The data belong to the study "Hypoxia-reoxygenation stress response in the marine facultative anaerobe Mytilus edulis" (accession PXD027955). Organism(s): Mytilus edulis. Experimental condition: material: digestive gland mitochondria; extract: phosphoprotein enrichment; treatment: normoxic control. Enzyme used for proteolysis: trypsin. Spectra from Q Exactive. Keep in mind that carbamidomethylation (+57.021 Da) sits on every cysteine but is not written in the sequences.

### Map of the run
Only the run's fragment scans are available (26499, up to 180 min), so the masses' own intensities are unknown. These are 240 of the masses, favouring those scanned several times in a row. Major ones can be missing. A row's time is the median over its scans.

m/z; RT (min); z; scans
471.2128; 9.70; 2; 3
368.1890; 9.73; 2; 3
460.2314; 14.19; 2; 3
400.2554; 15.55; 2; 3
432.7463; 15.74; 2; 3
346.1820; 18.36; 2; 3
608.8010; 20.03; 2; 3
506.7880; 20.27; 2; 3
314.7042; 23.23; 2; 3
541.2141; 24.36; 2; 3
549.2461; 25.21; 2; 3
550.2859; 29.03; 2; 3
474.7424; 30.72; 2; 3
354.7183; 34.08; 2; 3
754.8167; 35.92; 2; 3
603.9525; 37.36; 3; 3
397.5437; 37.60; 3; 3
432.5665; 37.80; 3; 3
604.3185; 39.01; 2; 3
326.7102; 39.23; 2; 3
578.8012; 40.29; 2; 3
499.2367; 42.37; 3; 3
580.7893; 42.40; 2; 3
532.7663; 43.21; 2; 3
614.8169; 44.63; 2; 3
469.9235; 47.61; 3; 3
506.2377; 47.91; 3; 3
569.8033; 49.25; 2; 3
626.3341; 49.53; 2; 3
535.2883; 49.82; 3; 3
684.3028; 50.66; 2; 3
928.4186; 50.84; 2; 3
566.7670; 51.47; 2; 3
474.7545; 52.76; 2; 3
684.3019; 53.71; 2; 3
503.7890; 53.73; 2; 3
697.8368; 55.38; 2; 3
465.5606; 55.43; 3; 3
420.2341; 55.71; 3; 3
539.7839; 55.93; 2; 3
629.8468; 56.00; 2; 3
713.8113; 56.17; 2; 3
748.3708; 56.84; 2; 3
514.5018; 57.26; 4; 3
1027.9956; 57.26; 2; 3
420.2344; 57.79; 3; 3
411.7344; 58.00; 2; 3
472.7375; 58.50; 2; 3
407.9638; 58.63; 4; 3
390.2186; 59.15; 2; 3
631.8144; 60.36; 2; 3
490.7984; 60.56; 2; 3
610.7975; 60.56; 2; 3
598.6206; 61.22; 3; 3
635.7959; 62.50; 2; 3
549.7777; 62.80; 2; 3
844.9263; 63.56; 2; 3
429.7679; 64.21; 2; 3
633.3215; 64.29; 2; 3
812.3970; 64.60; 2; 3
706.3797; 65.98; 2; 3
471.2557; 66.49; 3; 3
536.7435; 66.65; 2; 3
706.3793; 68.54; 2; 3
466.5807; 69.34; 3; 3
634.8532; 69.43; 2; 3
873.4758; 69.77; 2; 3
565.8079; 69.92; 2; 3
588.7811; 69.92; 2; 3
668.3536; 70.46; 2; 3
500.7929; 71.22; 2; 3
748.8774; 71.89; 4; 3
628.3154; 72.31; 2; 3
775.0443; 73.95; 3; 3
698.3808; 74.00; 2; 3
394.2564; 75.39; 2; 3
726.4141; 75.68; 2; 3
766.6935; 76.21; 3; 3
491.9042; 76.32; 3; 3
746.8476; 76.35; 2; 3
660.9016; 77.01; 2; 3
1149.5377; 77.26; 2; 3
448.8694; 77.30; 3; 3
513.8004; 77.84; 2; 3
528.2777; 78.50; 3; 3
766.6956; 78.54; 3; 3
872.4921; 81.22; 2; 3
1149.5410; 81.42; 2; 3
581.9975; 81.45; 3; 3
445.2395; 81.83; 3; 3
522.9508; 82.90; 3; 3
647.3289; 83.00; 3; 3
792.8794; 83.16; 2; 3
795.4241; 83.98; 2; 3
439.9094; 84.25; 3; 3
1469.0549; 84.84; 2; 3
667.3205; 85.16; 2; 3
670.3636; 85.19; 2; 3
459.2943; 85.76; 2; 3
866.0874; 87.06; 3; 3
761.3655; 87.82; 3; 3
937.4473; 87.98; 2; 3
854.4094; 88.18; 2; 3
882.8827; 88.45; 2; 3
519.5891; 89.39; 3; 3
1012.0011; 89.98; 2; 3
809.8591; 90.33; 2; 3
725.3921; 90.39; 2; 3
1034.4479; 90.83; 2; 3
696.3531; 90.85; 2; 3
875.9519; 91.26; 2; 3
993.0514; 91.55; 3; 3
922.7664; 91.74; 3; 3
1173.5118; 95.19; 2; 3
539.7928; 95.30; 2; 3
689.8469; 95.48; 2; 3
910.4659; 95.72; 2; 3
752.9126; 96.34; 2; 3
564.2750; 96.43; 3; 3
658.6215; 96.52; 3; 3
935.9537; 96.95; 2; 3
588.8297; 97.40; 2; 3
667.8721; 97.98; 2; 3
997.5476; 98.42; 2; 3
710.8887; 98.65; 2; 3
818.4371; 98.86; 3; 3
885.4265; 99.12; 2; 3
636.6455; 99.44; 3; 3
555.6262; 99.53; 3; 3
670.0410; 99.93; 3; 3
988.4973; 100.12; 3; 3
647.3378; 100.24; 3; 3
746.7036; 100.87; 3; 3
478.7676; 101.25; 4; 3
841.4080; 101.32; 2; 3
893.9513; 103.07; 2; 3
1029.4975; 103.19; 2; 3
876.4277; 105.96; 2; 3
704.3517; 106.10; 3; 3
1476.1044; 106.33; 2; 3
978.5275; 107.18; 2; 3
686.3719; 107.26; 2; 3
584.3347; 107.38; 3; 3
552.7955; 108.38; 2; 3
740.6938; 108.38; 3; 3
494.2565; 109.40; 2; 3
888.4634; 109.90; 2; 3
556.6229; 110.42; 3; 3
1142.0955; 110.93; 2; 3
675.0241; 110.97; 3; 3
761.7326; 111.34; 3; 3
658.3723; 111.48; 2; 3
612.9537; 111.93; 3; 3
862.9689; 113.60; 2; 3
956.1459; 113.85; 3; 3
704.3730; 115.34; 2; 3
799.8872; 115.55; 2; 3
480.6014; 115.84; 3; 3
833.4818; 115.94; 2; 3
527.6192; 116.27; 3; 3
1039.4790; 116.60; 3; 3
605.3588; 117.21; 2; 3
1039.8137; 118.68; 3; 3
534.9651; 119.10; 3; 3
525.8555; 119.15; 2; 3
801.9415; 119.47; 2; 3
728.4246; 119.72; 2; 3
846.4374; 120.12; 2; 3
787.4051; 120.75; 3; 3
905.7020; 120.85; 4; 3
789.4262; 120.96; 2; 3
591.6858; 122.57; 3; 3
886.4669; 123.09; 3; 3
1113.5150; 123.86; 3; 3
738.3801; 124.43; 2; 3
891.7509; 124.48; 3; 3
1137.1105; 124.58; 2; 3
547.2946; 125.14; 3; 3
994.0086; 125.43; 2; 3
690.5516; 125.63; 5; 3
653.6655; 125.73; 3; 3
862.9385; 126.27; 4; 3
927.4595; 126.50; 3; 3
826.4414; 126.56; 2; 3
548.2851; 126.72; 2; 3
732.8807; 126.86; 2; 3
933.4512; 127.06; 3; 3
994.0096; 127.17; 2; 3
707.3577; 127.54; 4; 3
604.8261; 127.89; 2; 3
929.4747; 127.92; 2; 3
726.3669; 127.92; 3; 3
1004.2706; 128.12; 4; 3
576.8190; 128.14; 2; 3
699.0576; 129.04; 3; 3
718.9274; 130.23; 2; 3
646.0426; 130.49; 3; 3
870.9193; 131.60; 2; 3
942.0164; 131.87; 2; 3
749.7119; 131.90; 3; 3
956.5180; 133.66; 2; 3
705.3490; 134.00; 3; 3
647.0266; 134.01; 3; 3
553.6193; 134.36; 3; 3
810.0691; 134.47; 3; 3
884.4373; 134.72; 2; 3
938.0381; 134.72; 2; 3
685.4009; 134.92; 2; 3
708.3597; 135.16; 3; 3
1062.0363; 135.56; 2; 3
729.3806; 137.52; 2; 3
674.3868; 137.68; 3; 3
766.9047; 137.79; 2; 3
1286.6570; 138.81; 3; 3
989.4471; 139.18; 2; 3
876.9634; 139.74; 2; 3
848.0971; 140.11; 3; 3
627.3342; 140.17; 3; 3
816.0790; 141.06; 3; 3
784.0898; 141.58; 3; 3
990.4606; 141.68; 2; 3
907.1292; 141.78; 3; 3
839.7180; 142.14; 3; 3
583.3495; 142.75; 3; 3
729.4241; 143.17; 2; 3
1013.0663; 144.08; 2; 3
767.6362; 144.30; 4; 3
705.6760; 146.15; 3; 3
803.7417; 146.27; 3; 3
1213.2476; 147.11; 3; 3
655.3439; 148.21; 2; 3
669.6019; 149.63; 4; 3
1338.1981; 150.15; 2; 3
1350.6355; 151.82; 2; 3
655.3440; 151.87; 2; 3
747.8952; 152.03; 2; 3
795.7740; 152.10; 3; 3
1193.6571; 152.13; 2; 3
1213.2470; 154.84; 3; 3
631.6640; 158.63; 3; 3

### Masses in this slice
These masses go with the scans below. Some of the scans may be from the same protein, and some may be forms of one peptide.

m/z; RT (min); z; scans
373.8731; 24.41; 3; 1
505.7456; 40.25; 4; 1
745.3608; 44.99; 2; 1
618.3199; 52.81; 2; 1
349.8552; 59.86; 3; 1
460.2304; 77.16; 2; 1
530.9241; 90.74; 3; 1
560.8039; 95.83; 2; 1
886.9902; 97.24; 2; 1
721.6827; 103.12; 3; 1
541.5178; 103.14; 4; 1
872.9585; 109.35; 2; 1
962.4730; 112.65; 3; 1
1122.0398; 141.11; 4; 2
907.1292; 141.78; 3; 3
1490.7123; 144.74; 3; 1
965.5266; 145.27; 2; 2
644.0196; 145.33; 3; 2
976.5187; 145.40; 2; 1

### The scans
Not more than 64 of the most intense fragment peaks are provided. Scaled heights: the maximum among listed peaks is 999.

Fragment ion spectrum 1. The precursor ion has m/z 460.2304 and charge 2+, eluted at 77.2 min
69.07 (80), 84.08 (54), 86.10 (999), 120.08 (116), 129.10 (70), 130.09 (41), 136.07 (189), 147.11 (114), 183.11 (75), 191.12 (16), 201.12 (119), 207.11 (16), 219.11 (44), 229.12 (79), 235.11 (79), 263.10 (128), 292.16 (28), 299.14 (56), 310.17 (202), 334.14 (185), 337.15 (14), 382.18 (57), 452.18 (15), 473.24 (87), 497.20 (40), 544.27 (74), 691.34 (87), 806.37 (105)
Fragment ions: [(84.08, "imm. K-17"), (86.10, "imm. L/I"), (120.08, "imm. F"), (129.10, "y1-18"), (130.09, "y1-17"), (136.07, "imm. Y"), (147.11, "y1"), (191.12, "FA-28 internal"), (201.12, "a2"), (207.11, "AY-28 internal"), (219.11, "FA internal"), (229.12, "b2"), (235.11, "AY internal"), (263.10, "DF internal"), (292.16, "y2-18"), (310.17, "y2"), (334.14, "DFA internal"), (382.18, "FAY internal"), (473.24, "y3"), (497.20, "DFAY internal"), (544.27, "y4"), (691.34, "y5"), (806.37, "y6")]
Peptide candidates:
1. IDFAYYK [99%]
Protein: ATPeF0D (MEDL_6716, A0A8S3Q7P2)

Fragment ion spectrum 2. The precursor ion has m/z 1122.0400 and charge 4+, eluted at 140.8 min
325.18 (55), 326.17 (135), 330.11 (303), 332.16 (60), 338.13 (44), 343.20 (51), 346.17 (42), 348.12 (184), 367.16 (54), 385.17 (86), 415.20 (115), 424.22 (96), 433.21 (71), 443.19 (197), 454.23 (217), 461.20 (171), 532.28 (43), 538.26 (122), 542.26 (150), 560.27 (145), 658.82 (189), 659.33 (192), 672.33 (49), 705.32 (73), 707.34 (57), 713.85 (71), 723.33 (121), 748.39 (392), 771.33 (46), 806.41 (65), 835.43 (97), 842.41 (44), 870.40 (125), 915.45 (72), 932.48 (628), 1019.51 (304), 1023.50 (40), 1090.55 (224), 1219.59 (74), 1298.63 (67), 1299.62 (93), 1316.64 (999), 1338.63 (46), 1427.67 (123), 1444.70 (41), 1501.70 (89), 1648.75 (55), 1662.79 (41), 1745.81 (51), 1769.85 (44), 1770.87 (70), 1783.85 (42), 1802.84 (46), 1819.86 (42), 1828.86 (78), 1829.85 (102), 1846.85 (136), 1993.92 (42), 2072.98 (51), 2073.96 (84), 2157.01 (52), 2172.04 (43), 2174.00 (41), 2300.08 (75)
Fragment ions: [(325.18, "VQP internal"), (326.17, "PEV internal"), (330.11, "b3-18"), (332.16, "M[+15.9949]AL internal"), (346.17, "PFT internal"), (348.12, "b3"), (385.17, "PEAS internal"), (424.22, "y4"), (433.21, "a4"), (443.19, "b4-18"), (454.23, "PEVQ internal"), (461.20, "b4"), (532.28, "a5"), (538.26, "y5"), (542.26, "b5-18"), (560.27, "b5"), (658.82, "y13^2"), (659.33, "y13^2 M+1"), (672.33, "PSPLNY internal"), (705.32, "b6-18"), (713.85, "y14-18^2"), (723.33, "b6"), (748.39, "y7"), (806.41, "b7-64"), (835.43, "y8"), (842.41, "a7"), (870.40, "b7"), (915.45, "y9-17"), (932.48, "y9"), (1019.51, "y10"), (1090.55, "y11"), (1219.59, "y12"), (1298.63, "y13-18"), (1299.62, "y13-17"), (1316.64, "y13"), (1427.67, "y14-17"), (1444.70, "y14"), (1769.85, "y17")]
Peptide candidates:
1. EM[+15.9949]ALVYFPSPEIDIDRPAM[+15.9949]YPFTPEVQPEASPSPLNYGGK [90%]
Protein: ATPeF0D (MEDL_6716, A0A8S3Q7P2)

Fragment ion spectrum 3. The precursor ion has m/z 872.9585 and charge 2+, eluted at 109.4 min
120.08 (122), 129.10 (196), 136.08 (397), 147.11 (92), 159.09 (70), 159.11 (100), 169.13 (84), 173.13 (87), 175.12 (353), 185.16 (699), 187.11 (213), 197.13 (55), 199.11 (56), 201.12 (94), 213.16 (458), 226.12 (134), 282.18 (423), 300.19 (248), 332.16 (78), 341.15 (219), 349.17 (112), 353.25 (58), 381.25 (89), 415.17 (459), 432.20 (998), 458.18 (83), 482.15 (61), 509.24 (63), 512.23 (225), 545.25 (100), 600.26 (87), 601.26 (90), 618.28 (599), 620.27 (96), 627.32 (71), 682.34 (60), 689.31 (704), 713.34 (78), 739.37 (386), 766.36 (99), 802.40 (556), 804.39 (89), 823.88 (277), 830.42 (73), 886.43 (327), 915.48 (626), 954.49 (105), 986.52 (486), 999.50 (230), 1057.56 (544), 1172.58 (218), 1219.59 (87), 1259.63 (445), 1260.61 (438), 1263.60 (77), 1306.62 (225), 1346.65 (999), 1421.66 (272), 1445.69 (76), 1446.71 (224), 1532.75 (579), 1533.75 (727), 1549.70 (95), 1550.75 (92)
Fragment ions: [(159.09, "imm. W"), (159.11, "VS-28 internal"), (175.12, "y1"), (185.16, "a2"), (187.11, "VS internal"), (213.16, "b2"), (282.18, "b3-18"), (300.19, "b3"), (381.25, "b4-18"), (415.17, "y3-17"), (432.20, "y3"), (601.26, "y4-17"), (618.28, "y4"), (689.31, "y5"), (802.40, "y6"), (830.42, "b9"), (915.48, "y7"), (986.52, "y8"), (1057.56, "y9"), (1172.58, "y10"), (1259.63, "y11"), (1346.65, "y12"), (1532.75, "y14"), (1533.75, "y14 M+1")]
Peptide candidates:
1. IVSVSSDAALIAWPCR [99%]
Protein: RDH16 (MEDL_20250, A0A8S3RD90)
Another precursor seems to contribute: VPQDSGYLFGGLYSDK (2+, m/z 873.42): y1 147.11, b2 197.13, y3 349.17, y4 512.23, y8 886.43, y12 1306.62, y13 1421.66

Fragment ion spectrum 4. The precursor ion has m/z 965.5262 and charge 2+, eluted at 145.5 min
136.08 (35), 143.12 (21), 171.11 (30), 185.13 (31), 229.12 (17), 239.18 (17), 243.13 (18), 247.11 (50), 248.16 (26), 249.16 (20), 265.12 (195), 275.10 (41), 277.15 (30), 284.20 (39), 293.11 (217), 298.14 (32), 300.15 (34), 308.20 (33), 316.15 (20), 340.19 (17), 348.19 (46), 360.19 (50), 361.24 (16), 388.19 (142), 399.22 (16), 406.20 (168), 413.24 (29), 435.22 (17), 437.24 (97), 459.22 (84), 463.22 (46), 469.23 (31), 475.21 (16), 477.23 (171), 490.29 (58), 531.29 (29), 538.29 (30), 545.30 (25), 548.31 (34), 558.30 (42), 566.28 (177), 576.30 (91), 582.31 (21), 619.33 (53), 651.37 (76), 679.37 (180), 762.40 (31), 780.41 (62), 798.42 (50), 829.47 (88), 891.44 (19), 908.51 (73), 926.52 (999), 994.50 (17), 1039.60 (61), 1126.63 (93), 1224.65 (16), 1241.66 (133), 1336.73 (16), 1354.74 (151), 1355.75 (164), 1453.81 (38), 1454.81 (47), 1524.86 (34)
Fragment ions: [(136.08, "imm. Y"), (143.12, "AV-28 internal"), (171.11, "AV internal"), (185.13, "IA internal"), (229.12, "LD internal"), (243.13, "LE internal"), (248.16, "y2"), (249.16, "YI-28 internal"), (265.12, "a2"), (275.10, "b2-18"), (277.15, "YI internal"), (284.20, "IAV internal"), (293.11, "b2"), (298.14, "LDS-18 internal"), (308.20, "LPP internal"), (316.15, "LDS internal"), (340.19, "PLE internal"), (348.19, "YIA internal"), (361.24, "y3"), (388.19, "b3-18"), (399.22, "AVLD internal"), (406.20, "b3"), (437.24, "PPLE internal"), (459.22, "b4-18"), (469.23, "PLEE internal"), (477.23, "b4"), (490.29, "y4"), (548.31, "a5"), (558.30, "b5-18"), (566.28, "PPLEE internal"), (576.30, "b5"), (582.31, "PLEEI internal"), (619.33, "y5"), (679.37, "PPLEEI internal"), (829.47, "y7"), (891.44, "b8"), (908.51, "y8-18"), (926.52, "y8"), (1039.60, "y9"), (1126.63, "y10"), (1241.66, "y11"), (1336.73, "y12-18"), (1354.74, "y12"), (1355.75, "y12 M+1"), (1453.81, "y13"), (1454.81, "y13 M+1"), (1524.86, "y14")]
Peptide candidates:
1. EYIAVLDSLPPLEEITK [99%]
Protein: ATPeF0D (MEDL_6716, A0A8S3Q7P2)

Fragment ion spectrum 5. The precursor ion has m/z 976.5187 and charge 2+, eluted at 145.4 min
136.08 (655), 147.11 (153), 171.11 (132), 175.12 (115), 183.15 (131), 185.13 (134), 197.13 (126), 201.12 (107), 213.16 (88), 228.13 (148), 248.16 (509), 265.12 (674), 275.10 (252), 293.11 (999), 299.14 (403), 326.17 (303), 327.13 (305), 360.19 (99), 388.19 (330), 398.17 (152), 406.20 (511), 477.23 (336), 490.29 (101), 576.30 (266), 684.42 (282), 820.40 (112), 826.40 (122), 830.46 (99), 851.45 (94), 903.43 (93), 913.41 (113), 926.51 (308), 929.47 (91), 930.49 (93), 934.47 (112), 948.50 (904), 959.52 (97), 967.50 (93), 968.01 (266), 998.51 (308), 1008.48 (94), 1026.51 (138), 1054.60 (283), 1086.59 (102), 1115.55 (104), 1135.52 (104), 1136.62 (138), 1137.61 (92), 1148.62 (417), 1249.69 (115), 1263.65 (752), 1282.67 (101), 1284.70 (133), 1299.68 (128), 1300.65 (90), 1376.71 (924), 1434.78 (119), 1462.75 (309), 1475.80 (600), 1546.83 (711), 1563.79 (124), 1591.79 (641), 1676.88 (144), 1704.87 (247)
Against scan 4, the neutral mass is about 21.98 Da heavier. Shared peaks include scan 4's b2, b3, b4, b5, y2, y4 and y8. Moved by the same mass: that scan's b8 to 913.41, y11 to 1263.65, y12 to 1376.71, y13 to 1475.80, y14 to 1546.83.
Fragment ions: [(136.08, "imm. Y"), (147.11, "y1"), (171.11, "AV internal"), (185.13, "IA internal"), (201.12, "SL internal"), (213.16, "VL internal"), (248.16, "y2"), (265.12, "a2"), (275.10, "b2-18"), (293.11, "b2"), (388.19, "b3-18"), (406.20, "b3"), (477.23, "b4"), (490.29, "y4"), (576.30, "b5"), (826.40, "b7"), (830.46, "y15^2"), (913.41, "b8"), (926.51, "y8"), (967.50, "precursor-18^2"), (968.01, "precursor-17^2"), (998.51, "a9"), (1008.48, "b9-18"), (1026.51, "b9"), (1263.65, "y11"), (1376.71, "y12"), (1462.75, "b13"), (1475.80, "y13"), (1546.83, "y14"), (1563.79, "a14"), (1591.79, "b14"), (1676.88, "a15"), (1704.87, "b15")]
Peptide candidates:
1. EYIAVLDSLPPLEEITK plus a sodium ion in place of a proton (+21.982 Da), site not determined [90%]
Protein: ATPeF0D (MEDL_6716, A0A8S3Q7P2)

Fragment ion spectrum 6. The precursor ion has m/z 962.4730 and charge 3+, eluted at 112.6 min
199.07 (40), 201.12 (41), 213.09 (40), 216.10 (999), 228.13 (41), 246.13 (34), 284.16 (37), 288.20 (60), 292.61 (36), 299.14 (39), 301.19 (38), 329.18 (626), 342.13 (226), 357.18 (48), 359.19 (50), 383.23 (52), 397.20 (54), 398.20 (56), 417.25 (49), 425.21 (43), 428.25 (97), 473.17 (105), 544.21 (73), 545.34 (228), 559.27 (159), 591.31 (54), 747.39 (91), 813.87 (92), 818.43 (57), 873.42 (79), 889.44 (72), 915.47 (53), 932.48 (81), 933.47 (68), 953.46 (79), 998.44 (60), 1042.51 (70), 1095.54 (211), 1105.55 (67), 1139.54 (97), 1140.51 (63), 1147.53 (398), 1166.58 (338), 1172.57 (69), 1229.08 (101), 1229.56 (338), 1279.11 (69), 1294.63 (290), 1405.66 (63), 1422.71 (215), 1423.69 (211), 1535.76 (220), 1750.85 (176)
Fragment ions: [(199.07, "b2-17"), (213.09, "PD internal"), (216.10, "b2"), (228.13, "NI internal"), (288.20, "y2"), (301.19, "a3"), (329.18, "b3"), (342.13, "PDE internal"), (417.25, "y3"), (428.25, "b4"), (473.17, "PDEM internal"), (544.21, "PDEMA internal"), (545.34, "y4"), (591.31, "b5"), (747.39, "y6"), (818.43, "y7"), (915.47, "y8-17"), (932.48, "y8"), (1095.54, "y9"), (1147.53, "y20^2"), (1166.58, "y10"), (1229.08, "y21^2"), (1294.63, "y11"), (1405.66, "y12-17"), (1422.71, "y12"), (1535.76, "y13"), (1750.85, "y15")]
Peptide candidates:
1. TNIVYPDEMASQLQQAYNASDKEIR isolated at M+1 [90%]
Protein: RDH16 (MEDL_20250, A0A8S3RD90)

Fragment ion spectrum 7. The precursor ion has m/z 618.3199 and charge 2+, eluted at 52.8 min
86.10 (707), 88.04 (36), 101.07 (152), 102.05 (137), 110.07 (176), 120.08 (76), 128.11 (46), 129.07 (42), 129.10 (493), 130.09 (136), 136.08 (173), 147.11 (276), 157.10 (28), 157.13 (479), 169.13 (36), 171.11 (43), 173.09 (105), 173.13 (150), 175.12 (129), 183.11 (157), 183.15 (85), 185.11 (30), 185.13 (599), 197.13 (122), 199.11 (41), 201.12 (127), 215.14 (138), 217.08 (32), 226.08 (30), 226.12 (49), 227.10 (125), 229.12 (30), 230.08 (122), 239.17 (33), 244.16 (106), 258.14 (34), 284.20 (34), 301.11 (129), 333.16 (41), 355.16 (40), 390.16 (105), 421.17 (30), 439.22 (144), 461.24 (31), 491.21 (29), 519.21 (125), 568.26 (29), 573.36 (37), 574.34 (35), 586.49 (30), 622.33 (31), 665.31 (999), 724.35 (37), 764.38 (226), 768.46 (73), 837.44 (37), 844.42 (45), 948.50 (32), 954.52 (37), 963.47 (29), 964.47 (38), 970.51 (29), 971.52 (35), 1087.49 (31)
Fragment ions: none
Peptide candidates: not identified

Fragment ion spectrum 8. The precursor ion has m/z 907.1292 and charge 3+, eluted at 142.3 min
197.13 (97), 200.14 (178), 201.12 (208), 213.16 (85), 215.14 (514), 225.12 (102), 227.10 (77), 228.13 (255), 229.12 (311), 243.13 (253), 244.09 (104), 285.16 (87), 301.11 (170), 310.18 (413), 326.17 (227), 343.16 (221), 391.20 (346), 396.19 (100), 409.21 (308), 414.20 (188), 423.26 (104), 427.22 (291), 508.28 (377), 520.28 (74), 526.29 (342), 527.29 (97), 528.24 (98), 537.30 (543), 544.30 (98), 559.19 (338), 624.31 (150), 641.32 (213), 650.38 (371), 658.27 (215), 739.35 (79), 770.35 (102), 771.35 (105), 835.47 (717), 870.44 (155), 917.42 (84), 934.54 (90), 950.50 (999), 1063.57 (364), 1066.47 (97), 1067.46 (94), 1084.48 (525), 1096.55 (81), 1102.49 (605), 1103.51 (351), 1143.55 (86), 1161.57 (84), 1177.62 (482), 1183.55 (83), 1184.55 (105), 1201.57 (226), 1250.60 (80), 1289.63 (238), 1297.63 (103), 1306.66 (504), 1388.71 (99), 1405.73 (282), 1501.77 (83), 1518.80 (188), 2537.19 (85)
Fragment ions: [(200.14, "NL-28 internal"), (201.12, "TV internal"), (213.16, "VI internal"), (215.14, "a2"), (225.12, "b2-18"), (228.13, "NL internal"), (229.12, "VE internal"), (243.13, "b2"), (244.09, "EN internal"), (285.16, "NAV internal"), (301.11, "DGQ internal"), (310.18, "y2"), (326.17, "b3-18"), (343.16, "VEN internal"), (391.20, "NLY internal"), (414.20, "ENAV internal"), (423.26, "y3"), (427.22, "b4-18"), (520.28, "y4-17"), (526.29, "b5-18"), (537.30, "y4"), (544.30, "b5"), (650.38, "y5"), (770.35, "b7-18"), (835.47, "y7"), (917.42, "b8"), (950.50, "y8"), (1063.57, "y9"), (1084.48, "b10-18"), (1102.49, "b10"), (1177.62, "y10"), (1183.55, "b11-18"), (1184.55, "b11-17"), (1201.57, "b11"), (1289.63, "y11-17"), (1297.63, "b12-17"), (1306.66, "y11"), (1388.71, "y12-17"), (1405.73, "y12"), (1518.80, "y13")]
Peptide candidates:
1. ELTTVDEENAVIVENLDGQINLYK [99%]
Protein: ATPeF0D (MEDL_6716, A0A8S3Q7P2)

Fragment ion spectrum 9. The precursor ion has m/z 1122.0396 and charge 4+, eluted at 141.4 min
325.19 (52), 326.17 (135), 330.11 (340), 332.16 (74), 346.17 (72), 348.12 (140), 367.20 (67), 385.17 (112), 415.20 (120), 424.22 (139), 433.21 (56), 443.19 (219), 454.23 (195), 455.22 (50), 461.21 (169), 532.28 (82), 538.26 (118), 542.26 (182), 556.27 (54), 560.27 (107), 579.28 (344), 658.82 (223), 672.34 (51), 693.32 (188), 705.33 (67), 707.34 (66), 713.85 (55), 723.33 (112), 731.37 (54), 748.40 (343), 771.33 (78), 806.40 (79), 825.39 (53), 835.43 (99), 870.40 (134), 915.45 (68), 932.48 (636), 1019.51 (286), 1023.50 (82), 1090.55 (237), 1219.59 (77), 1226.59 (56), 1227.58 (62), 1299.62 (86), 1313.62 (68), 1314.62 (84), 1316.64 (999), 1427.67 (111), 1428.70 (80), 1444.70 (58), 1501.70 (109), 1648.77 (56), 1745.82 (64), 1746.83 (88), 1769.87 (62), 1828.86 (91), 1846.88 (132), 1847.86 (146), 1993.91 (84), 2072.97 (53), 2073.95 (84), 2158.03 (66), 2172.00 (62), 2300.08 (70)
The same precursor as scan 2. The peaks in common include that scan's y9, y10, y11, y12, y13, y13^2, y14 and y17.
Fragment ions: [(325.19, "VQP internal"), (326.17, "PEV internal"), (330.11, "b3-18"), (332.16, "M[+15.9949]AL internal"), (346.17, "PFT internal"), (348.12, "b3"), (385.17, "PEAS internal"), (424.22, "y4"), (433.21, "a4"), (443.19, "b4-18"), (454.23, "PEVQ internal"), (461.21, "b4"), (532.28, "a5"), (538.26, "y5"), (542.26, "b5-18"), (560.27, "b5"), (658.82, "y13^2"), (672.34, "PSPLNY internal"), (705.33, "b6-18"), (713.85, "y14-18^2"), (723.33, "b6"), (731.37, "y7-17"), (748.40, "y7"), (835.43, "y8"), (870.40, "b7"), (915.45, "y9-17"), (932.48, "y9"), (1019.51, "y10"), (1090.55, "y11"), (1219.59, "y12"), (1299.62, "y13-17"), (1316.64, "y13"), (1427.67, "y14-17"), (1444.70, "y14"), (1769.87, "y17")]
Peptide candidates:
1. EM[+15.9949]ALVYFPSPEIDIDRPAM[+15.9949]YPFTPEVQPEASPSPLNYGGK [90%]
Protein: ATPeF0D (MEDL_6716, A0A8S3Q7P2)

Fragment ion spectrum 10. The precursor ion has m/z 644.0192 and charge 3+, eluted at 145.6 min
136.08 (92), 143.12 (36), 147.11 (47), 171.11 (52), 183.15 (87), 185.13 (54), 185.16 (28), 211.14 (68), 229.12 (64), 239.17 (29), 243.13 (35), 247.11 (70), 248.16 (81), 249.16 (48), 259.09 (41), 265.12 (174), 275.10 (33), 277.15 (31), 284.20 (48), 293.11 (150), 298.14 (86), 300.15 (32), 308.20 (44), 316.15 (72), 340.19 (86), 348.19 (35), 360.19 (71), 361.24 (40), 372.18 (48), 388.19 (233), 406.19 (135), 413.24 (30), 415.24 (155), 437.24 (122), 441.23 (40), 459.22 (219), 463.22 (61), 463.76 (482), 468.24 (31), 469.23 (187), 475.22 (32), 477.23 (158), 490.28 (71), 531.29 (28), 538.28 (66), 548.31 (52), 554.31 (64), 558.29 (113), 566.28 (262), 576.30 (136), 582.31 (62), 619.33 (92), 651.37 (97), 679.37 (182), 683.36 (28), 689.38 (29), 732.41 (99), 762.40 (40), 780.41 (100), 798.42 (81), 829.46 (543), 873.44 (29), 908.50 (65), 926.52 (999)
The same neutral mass as scan 4, at another charge and at about the same time. Shared peaks include scan 4's b4, b5, y2, y3, y4, y5, y7 and y8.
Fragment ions: [(136.08, "imm. Y"), (143.12, "AV-28 internal"), (147.11, "y1"), (171.11, "AV internal"), (183.15, "LP-28 internal"), (185.13, "IA internal"), (211.14, "LP internal"), (229.12, "LD internal"), (243.13, "LE internal"), (248.16, "y2"), (249.16, "YI-28 internal"), (259.09, "EE internal"), (265.12, "a2"), (275.10, "b2-18"), (277.15, "YI internal"), (284.20, "IAV internal"), (293.11, "b2"), (298.14, "LDS-18 internal"), (308.20, "LPP internal"), (316.15, "LDS internal"), (340.19, "PLE internal"), (348.19, "YIA internal"), (361.24, "y3"), (372.18, "LEE internal"), (388.19, "b3-18"), (406.19, "b3"), (415.24, "y7^2"), (437.24, "PPLE internal"), (459.22, "b4-18"), (463.76, "y8^2"), (469.23, "PLEE internal"), (477.23, "b4"), (490.28, "y4"), (548.31, "a5"), (558.29, "b5-18"), (566.28, "PPLEE internal"), (576.30, "b5"), (582.31, "PLEEI internal"), (619.33, "y5"), (679.37, "PPLEEI internal"), (683.36, "PLEEIT internal"), (689.38, "b6"), (732.41, "y6"), (829.46, "y7"), (873.44, "b8-18"), (908.50, "y8-18"), (926.52, "y8")]
Peptide candidates:
1. EYIAVLDSLPPLEEITK [99%]
Protein: ATPeF0D (MEDL_6716, A0A8S3Q7P2)

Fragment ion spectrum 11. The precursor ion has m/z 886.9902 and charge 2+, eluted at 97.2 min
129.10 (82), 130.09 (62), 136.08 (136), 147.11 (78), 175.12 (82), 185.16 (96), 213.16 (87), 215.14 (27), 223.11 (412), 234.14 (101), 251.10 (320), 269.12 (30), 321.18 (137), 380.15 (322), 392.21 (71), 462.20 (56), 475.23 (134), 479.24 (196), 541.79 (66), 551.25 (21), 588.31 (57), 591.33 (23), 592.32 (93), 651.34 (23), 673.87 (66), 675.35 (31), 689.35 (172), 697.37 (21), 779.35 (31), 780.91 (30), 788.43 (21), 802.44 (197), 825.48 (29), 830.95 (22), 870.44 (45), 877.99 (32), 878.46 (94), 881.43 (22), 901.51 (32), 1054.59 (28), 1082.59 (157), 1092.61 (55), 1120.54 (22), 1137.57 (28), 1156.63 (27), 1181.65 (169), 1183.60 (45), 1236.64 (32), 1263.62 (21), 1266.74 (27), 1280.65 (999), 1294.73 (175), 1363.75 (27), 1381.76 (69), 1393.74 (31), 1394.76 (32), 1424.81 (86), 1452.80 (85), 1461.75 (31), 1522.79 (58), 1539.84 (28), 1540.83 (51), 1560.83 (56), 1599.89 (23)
Fragment ions: [(129.10, "y1-18"), (130.09, "y1-17"), (147.11, "y1"), (185.16, "a2"), (213.16, "b2"), (234.14, "y2"), (321.18, "y3"), (392.21, "y4"), (479.24, "y5"), (541.79, "b9^2"), (591.33, "b10^2"), (592.32, "y6"), (673.87, "y12^2"), (780.91, "y14^2"), (802.44, "y8-18"), (825.48, "b7"), (877.99, "precursor-18^2"), (1054.59, "a9"), (1082.59, "b9"), (1181.65, "b10"), (1266.74, "a11"), (1294.73, "b11"), (1363.75, "b12-18"), (1381.76, "b12"), (1424.81, "a13"), (1452.80, "b13"), (1461.75, "y13"), (1522.79, "b14-17"), (1539.84, "b14"), (1560.83, "y14")]
Peptide candidates:
1. IVVDELRQEVISASSK [99%]
Protein: Small ribosomal subunit protein RACK1 (MEDL_12380, A0A8S3QRJ7)

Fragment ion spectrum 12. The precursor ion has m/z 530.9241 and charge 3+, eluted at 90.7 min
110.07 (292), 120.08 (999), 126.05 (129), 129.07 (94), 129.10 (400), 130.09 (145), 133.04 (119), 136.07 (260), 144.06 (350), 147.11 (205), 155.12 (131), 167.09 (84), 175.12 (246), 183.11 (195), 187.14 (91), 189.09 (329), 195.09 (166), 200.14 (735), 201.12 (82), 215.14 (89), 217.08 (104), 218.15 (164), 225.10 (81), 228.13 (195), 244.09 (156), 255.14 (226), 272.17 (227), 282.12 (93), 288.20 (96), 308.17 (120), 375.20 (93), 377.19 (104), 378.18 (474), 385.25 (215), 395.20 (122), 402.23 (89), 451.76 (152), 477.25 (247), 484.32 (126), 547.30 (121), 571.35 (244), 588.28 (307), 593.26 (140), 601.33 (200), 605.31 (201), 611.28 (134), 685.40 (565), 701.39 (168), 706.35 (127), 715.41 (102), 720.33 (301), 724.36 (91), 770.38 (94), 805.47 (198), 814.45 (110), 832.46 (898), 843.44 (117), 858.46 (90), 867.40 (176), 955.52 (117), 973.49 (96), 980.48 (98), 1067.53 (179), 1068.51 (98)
Fragment ions: [(110.07, "imm. H"), (120.08, "imm. F"), (129.10, "y1-18"), (130.09, "y1-17"), (133.04, "imm. C(cam)"), (147.11, "y1"), (189.09, "a2"), (200.14, "y2-18"), (201.12, "y2-17"), (217.08, "b2"), (218.15, "y2"), (282.12, "GHS internal"), (308.17, "LGH internal"), (378.18, "y3"), (395.20, "LGHS internal"), (477.25, "y4"), (588.28, "y5-17"), (593.26, "b6-18"), (605.31, "y5"), (611.28, "b6"), (706.35, "b7-18"), (720.33, "y6"), (724.36, "b7"), (867.40, "y7"), (980.48, "y8")]
Peptide candidates:
1. DTLGHSLFDQVCAK [99%]
Protein: FERM domain-containing protein (MEDL_69040, A0A8S3VI75)

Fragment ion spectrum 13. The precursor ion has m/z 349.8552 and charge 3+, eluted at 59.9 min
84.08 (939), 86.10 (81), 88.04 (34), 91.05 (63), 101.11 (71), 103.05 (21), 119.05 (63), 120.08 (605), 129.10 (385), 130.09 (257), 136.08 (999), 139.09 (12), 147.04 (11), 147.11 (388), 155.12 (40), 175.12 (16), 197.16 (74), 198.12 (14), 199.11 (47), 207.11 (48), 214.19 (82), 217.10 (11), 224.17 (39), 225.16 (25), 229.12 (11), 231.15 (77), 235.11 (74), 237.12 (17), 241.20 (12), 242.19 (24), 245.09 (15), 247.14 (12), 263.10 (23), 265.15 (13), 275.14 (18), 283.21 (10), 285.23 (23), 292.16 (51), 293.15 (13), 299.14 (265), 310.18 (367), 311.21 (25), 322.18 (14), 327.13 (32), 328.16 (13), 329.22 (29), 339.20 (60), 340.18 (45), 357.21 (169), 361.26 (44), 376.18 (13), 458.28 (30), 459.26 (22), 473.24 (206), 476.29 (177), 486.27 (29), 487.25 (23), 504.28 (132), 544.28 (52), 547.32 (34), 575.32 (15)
Relative to scan 1, this peptide measures about 128.10 Da heavier. Recurring here: scan 1's y1, y2, y3 and y4. Moved by the same mass: scan 1's b2 to 357.21 (b3 here).
Fragment ions: [(84.08, "imm. K-17"), (86.10, "imm. L/I"), (88.04, "imm. D"), (101.11, "a1"), (120.08, "imm. F"), (129.10, "y1-18"), (130.09, "y1-17"), (136.08, "imm. Y"), (147.11, "y1"), (207.11, "AY-28 internal"), (214.19, "a2"), (224.17, "b2-18"), (225.16, "b2-17"), (229.12, "ID internal"), (235.11, "AY internal"), (237.12, "y3^2"), (242.19, "b2"), (263.10, "DF internal"), (292.16, "y2-18"), (293.15, "y2-17"), (299.14, "YY-28 internal"), (310.18, "y2"), (327.13, "YY internal"), (329.22, "a3"), (339.20, "b3-18"), (340.18, "b3-17"), (357.21, "b3"), (376.18, "IDF internal"), (473.24, "y3"), (476.29, "a4"), (486.27, "b4-18"), (487.25, "b4-17"), (504.28, "b4"), (544.28, "y4"), (547.32, "a5"), (575.32, "b5")]
Peptide candidates:
1. KIDFAYYK [99%]
Protein: ATPeF0D (MEDL_6716, A0A8S3Q7P2)

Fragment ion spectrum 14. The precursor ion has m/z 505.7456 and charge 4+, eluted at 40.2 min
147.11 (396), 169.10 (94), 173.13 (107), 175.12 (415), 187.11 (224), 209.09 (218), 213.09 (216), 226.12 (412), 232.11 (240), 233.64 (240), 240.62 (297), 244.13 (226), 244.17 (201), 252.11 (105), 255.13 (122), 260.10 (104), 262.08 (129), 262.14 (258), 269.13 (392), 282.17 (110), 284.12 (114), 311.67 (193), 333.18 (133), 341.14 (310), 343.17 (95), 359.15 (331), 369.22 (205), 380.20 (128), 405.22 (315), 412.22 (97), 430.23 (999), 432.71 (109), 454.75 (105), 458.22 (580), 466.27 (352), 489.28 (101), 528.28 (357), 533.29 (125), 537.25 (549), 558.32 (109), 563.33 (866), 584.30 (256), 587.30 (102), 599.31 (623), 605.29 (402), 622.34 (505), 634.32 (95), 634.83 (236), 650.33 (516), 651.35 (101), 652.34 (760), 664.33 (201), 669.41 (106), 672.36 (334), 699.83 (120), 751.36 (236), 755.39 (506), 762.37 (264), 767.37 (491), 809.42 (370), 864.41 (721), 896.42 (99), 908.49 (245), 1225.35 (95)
Fragment ions: [(147.11, "y1"), (226.12, "b2-18"), (244.13, "b2"), (262.14, "y2"), (284.12, "PAD internal"), (333.18, "y3"), (341.14, "b3-18"), (359.15, "b3"), (380.20, "HNK internal"), (405.22, "y7^2"), (412.22, "y4-18"), (430.23, "y4"), (454.75, "y8^2"), (458.22, "b4"), (558.32, "y5"), (584.30, "y10^2"), (605.29, "b5"), (634.83, "y11^2"), (672.36, "y6"), (699.83, "y12-17^2"), (809.42, "y7"), (908.49, "y8")]
Peptide candidates:
1. DKDVFM[+15.9949]TCVVHNKPADK [99%]
Protein: Ig-like domain-containing protein (MEDL_45308, A0A8S3TS56)

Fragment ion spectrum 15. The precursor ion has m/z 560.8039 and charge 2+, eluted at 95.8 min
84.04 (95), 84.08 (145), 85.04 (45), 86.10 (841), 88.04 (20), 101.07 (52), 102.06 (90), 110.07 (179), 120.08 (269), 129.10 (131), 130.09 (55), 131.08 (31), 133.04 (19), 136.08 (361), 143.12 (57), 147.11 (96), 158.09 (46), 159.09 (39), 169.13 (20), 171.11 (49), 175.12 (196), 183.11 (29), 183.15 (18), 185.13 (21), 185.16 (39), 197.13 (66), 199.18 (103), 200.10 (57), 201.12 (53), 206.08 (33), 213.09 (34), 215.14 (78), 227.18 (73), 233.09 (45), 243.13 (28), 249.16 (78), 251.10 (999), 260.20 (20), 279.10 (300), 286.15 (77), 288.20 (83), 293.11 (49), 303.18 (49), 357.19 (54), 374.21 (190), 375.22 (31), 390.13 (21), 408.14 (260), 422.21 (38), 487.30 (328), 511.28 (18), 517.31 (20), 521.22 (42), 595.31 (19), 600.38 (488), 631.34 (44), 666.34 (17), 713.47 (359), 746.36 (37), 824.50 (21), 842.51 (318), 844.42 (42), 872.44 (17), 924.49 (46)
Fragment ions: [(84.04, "imm. E-18"), (86.10, "imm. L/I"), (88.04, "a1"), (101.07, "imm. Q"), (102.06, "imm. E"), (136.08, "imm. Y"), (158.09, "y1-17"), (175.12, "y1"), (185.13, "LA internal"), (199.18, "IL-28 internal"), (200.10, "AQ internal"), (215.14, "EI-28 internal"), (227.18, "IL internal"), (243.13, "EI internal"), (251.10, "a2"), (279.10, "b2"), (286.15, "y2-17"), (293.11, "YE internal"), (303.18, "y2"), (357.19, "y3-17"), (374.21, "y3"), (390.13, "b3-18"), (408.14, "b3"), (487.30, "y4"), (521.22, "b4"), (600.38, "y5"), (713.47, "y6"), (824.50, "y7-18"), (842.51, "y7")]
Peptide candidates:
1. DYEILLAQR [99%]
Protein: TRPL translocation defect protein 14 (MEDL_8029, A0A8S3Q7R6)

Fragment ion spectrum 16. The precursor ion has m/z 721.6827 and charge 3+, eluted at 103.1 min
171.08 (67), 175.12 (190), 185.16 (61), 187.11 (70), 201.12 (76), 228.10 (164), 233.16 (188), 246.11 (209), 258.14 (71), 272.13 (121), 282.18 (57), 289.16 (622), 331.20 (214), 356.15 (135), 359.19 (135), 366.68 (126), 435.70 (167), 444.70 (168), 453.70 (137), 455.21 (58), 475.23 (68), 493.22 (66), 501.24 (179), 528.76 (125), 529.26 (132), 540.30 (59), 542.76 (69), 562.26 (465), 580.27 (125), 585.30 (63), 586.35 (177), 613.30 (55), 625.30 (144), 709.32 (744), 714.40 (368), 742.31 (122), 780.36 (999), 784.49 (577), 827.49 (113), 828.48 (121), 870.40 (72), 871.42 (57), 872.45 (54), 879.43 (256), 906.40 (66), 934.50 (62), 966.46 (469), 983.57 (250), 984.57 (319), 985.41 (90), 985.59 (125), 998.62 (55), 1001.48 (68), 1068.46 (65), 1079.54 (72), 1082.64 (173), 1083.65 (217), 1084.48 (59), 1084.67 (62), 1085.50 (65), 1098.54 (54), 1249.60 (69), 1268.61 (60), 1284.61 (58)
Fragment ions: [(175.12, "y1"), (187.11, "SV internal"), (201.12, "LS internal"), (233.16, "a2"), (258.14, "SVA internal"), (272.13, "y2-17"), (289.16, "y2"), (475.23, "y4"), (493.22, "b8^2"), (542.76, "b9^2"), (562.26, "y5"), (709.32, "y6"), (742.31, "b6"), (780.36, "y7"), (870.40, "b7"), (871.42, "b16-18^2"), (879.43, "y8"), (966.46, "y9"), (1079.54, "y10"), (1284.61, "b11")]
Peptide candidates:
1. LFDNHDKDVLSVAFSADNR [90%]
Protein: Small ribosomal subunit protein RACK1 (MEDL_12380, A0A8S3QRJ7)

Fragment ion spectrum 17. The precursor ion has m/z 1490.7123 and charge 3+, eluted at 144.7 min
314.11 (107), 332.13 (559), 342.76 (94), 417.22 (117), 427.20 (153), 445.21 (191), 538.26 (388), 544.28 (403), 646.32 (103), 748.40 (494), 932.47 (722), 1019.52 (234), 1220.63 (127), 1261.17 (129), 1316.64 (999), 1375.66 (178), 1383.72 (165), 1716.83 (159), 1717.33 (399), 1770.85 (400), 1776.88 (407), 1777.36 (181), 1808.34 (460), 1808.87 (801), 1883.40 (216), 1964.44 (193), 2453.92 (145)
Against scan 9, this peptide measures about 15.01 Da lighter. Recurring here: scan 9's y5, y7, y9, y10 and y13.
Fragment ions: [(314.11, "b3-18"), (332.13, "b3"), (417.22, "a4"), (427.20, "b4-18"), (445.21, "b4"), (538.26, "y5"), (544.28, "b5"), (748.40, "y7"), (932.47, "y9"), (1019.52, "y10"), (1316.64, "y13"), (1375.66, "y25^2"), (1716.83, "y31^2"), (1717.33, "y31^2 M+1"), (1770.85, "y17"), (1808.87, "y33^2")]
Peptide candidates:
1. EMALVYFPSPEIDIDRPAM[+15.9949]YPFTPEVQ[+0.9840]PEASPSPLNYGGK [80%]
2. none of these [20%]
Protein: ATPeF0D (MEDL_6716, A0A8S3Q7P2), if the peptide is right

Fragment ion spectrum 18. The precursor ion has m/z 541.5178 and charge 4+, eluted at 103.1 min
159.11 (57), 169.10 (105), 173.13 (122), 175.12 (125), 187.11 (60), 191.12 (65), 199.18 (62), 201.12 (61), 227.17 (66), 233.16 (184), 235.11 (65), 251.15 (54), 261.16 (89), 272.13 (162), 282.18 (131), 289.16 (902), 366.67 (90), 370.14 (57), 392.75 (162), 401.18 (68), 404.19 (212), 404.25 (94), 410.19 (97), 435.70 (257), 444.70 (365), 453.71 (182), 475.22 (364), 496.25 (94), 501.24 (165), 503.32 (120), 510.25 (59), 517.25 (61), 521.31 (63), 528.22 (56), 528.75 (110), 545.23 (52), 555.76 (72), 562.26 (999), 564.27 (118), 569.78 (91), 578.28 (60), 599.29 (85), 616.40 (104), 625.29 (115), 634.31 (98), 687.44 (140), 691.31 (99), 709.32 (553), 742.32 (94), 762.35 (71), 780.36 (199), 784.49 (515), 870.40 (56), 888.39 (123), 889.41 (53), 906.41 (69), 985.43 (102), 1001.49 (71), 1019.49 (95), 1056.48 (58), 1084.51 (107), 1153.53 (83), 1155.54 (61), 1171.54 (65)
The same neutral mass as scan 16, at another charge and at about the same time. Recurring here: that scan's b6, y1, y2, y4, y5, y6 and y7.
Fragment ions: [(159.11, "SV-28 internal"), (169.10, "SV-18 internal"), (173.13, "LS-28 internal"), (175.12, "y1"), (187.11, "SV internal"), (201.12, "LS internal"), (233.16, "a2"), (235.11, "FS internal"), (261.16, "b2"), (272.13, "y2-17"), (289.16, "y2"), (404.19, "y3"), (475.22, "y4"), (545.23, "y5-17"), (562.26, "y5"), (599.29, "b10^2"), (691.31, "y6-18"), (709.32, "y6"), (742.32, "b6"), (762.35, "y7-18"), (780.36, "y7"), (985.43, "b8"), (1084.51, "b9")]
Peptide candidates:
1. LFDNHDKDVLSVAFSADNR [99%]
Protein: Small ribosomal subunit protein RACK1 (MEDL_12380, A0A8S3QRJ7)

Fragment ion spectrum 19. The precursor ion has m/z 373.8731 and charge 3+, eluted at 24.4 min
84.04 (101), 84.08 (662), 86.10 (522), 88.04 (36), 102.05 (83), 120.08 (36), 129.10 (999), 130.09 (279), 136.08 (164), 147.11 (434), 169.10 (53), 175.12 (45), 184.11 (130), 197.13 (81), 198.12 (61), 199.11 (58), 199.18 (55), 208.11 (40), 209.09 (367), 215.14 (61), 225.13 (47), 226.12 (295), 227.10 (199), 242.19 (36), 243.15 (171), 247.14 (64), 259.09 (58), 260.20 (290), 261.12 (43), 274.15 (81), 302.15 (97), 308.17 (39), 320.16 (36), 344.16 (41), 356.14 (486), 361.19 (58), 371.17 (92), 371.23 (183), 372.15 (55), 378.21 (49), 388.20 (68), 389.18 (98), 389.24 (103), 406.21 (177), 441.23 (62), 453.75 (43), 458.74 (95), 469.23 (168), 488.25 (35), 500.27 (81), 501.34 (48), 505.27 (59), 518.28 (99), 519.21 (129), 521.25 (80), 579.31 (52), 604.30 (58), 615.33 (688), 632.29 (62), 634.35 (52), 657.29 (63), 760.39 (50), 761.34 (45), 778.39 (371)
Fragment ions: [(84.04, "imm. E-18"), (84.08, "imm. K-17"), (86.10, "imm. L/I"), (102.05, "imm. E"), (129.10, "y1-18"), (130.09, "y1-17"), (136.08, "imm. Y"), (147.11, "y1"), (242.19, "y2-18"), (260.20, "y2"), (308.17, "y5^2"), (356.14, "PEE internal"), (371.23, "y3-18"), (389.24, "y3"), (406.21, "NKY internal"), (453.75, "y7^2"), (469.23, "PEEI internal"), (488.25, "b4-17"), (500.27, "y4-18"), (505.27, "b4"), (518.28, "y4"), (519.21, "YPEE internal"), (615.33, "y5"), (760.39, "y6-18"), (778.39, "y6")]
Peptide candidates:
1. VNKYPEEIK [99%]
Protein: ATPeF0D (MEDL_6716, A0A8S3Q7P2)

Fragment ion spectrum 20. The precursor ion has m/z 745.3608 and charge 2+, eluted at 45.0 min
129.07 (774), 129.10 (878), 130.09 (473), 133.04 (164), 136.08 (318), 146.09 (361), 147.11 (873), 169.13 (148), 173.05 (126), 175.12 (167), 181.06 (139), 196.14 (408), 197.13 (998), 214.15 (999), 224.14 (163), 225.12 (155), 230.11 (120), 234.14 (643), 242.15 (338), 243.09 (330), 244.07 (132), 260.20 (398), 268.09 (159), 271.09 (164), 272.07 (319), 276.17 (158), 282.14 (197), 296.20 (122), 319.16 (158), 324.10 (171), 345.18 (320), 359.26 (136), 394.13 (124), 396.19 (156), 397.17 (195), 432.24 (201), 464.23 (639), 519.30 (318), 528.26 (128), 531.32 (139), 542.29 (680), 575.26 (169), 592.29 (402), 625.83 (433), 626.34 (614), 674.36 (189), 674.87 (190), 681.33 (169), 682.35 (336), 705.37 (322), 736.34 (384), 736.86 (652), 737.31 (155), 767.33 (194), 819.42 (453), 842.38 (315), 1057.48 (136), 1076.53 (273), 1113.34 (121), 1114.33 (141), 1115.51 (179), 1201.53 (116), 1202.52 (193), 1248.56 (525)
Fragment ions: [(129.10, "y1-18"), (130.09, "y1-17"), (147.11, "y1"), (173.05, "GD internal"), (214.15, "a2"), (224.14, "b2-18"), (225.12, "b2-17"), (230.11, "QT internal"), (234.14, "y2"), (242.15, "b2"), (282.14, "b3-17"), (345.18, "y3-18"), (396.19, "b4-18"), (397.17, "b4-17"), (464.23, "y4"), (575.26, "y5-17"), (592.29, "y5"), (681.33, "y12^2"), (705.37, "y6"), (736.86, "precursor-17^2"), (767.33, "b7-18"), (819.42, "y7"), (1076.53, "y9"), (1248.56, "y11")]
Peptide candidates:
1. QLGDEQNLQTESK [99%]
Protein: Lysosomal dipeptide transporter MFSD1 (MEDL_63481, A0A8S3V2L0)

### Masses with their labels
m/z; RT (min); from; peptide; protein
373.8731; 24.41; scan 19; VNKYPEEIK; ATPeF0D (A0A8S3Q7P2)
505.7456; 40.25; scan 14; DKDVFM[+15.9949]TCVVHNKPADK; Ig-like domain-containing protein (A0A8S3TS56)
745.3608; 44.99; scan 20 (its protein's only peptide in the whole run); QLGDEQNLQTESK; Lysosomal dipeptide transporter MFSD1 (A0A8S3V2L0) (rests on one peptide)
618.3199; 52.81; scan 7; unassigned; -
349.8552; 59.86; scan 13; KIDFAYYK; ATPeF0D (A0A8S3Q7P2)
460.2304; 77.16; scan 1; IDFAYYK; ATPeF0D (A0A8S3Q7P2)
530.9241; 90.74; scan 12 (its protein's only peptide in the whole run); DTLGHSLFDQVCAK; FERM domain-containing protein (A0A8S3VI75) (rests on one peptide)
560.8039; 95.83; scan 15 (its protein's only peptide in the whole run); DYEILLAQR; TRPL translocation defect protein 14 (A0A8S3Q7R6) (rests on one peptide)
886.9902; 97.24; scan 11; IVVDELRQEVISASSK; Small ribosomal subunit protein RACK1 (A0A8S3QRJ7)
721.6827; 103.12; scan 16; LFDNHDKDVLSVAFSADNR; Small ribosomal subunit protein RACK1 (A0A8S3QRJ7)
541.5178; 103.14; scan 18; LFDNHDKDVLSVAFSADNR; Small ribosomal subunit protein RACK1 (A0A8S3QRJ7)
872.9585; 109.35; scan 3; IVSVSSDAALIAWPCR; RDH16 (A0A8S3RD90)
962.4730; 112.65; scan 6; TNIVYPDEMASQLQQAYNASDKEIR isolated at M+1; RDH16 (A0A8S3RD90)
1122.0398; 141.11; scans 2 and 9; EM[+15.9949]ALVYFPSPEIDIDRPAM[+15.9949]YPFTPEVQPEASPSPLNYGGK; ATPeF0D (A0A8S3Q7P2)
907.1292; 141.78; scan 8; ELTTVDEENAVIVENLDGQINLYK; ATPeF0D (A0A8S3Q7P2)
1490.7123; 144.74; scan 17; EMALVYFPSPEIDIDRPAM[+15.9949]YPFTPEVQ[+0.9840]PEASPSPLNYGGK (uncertain); ATPeF0D (A0A8S3Q7P2), if the peptide is right
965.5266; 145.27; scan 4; EYIAVLDSLPPLEEITK; ATPeF0D (A0A8S3Q7P2)
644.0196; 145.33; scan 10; EYIAVLDSLPPLEEITK; ATPeF0D (A0A8S3Q7P2)
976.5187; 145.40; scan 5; EYIAVLDSLPPLEEITK with a sodium ion in place of a proton (+21.982 Da) (unlocalised); ATPeF0D (A0A8S3Q7P2)

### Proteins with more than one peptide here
- Scans 1, 2, 4, 5, 8, 9, 10, 13 and 19: 6 peptides of ATPeF0D (MEDL_6716, A0A8S3Q7P2). These scans cover residues 42-58 and 95-175 of its 177 residues. Scan 17 may belong here too.
- Scans 3 and 6: 2 peptides of RDH16 (MEDL_20250, A0A8S3RD90). These scans cover residues 164-179 and 212-236 of its 316 residues.
- Scans 11, 16 and 18: 2 peptides of Small ribosomal subunit protein RACK1 (MEDL_12380, A0A8S3QRJ7). These scans cover residues 59-77 and 176-191 of its 206 residues.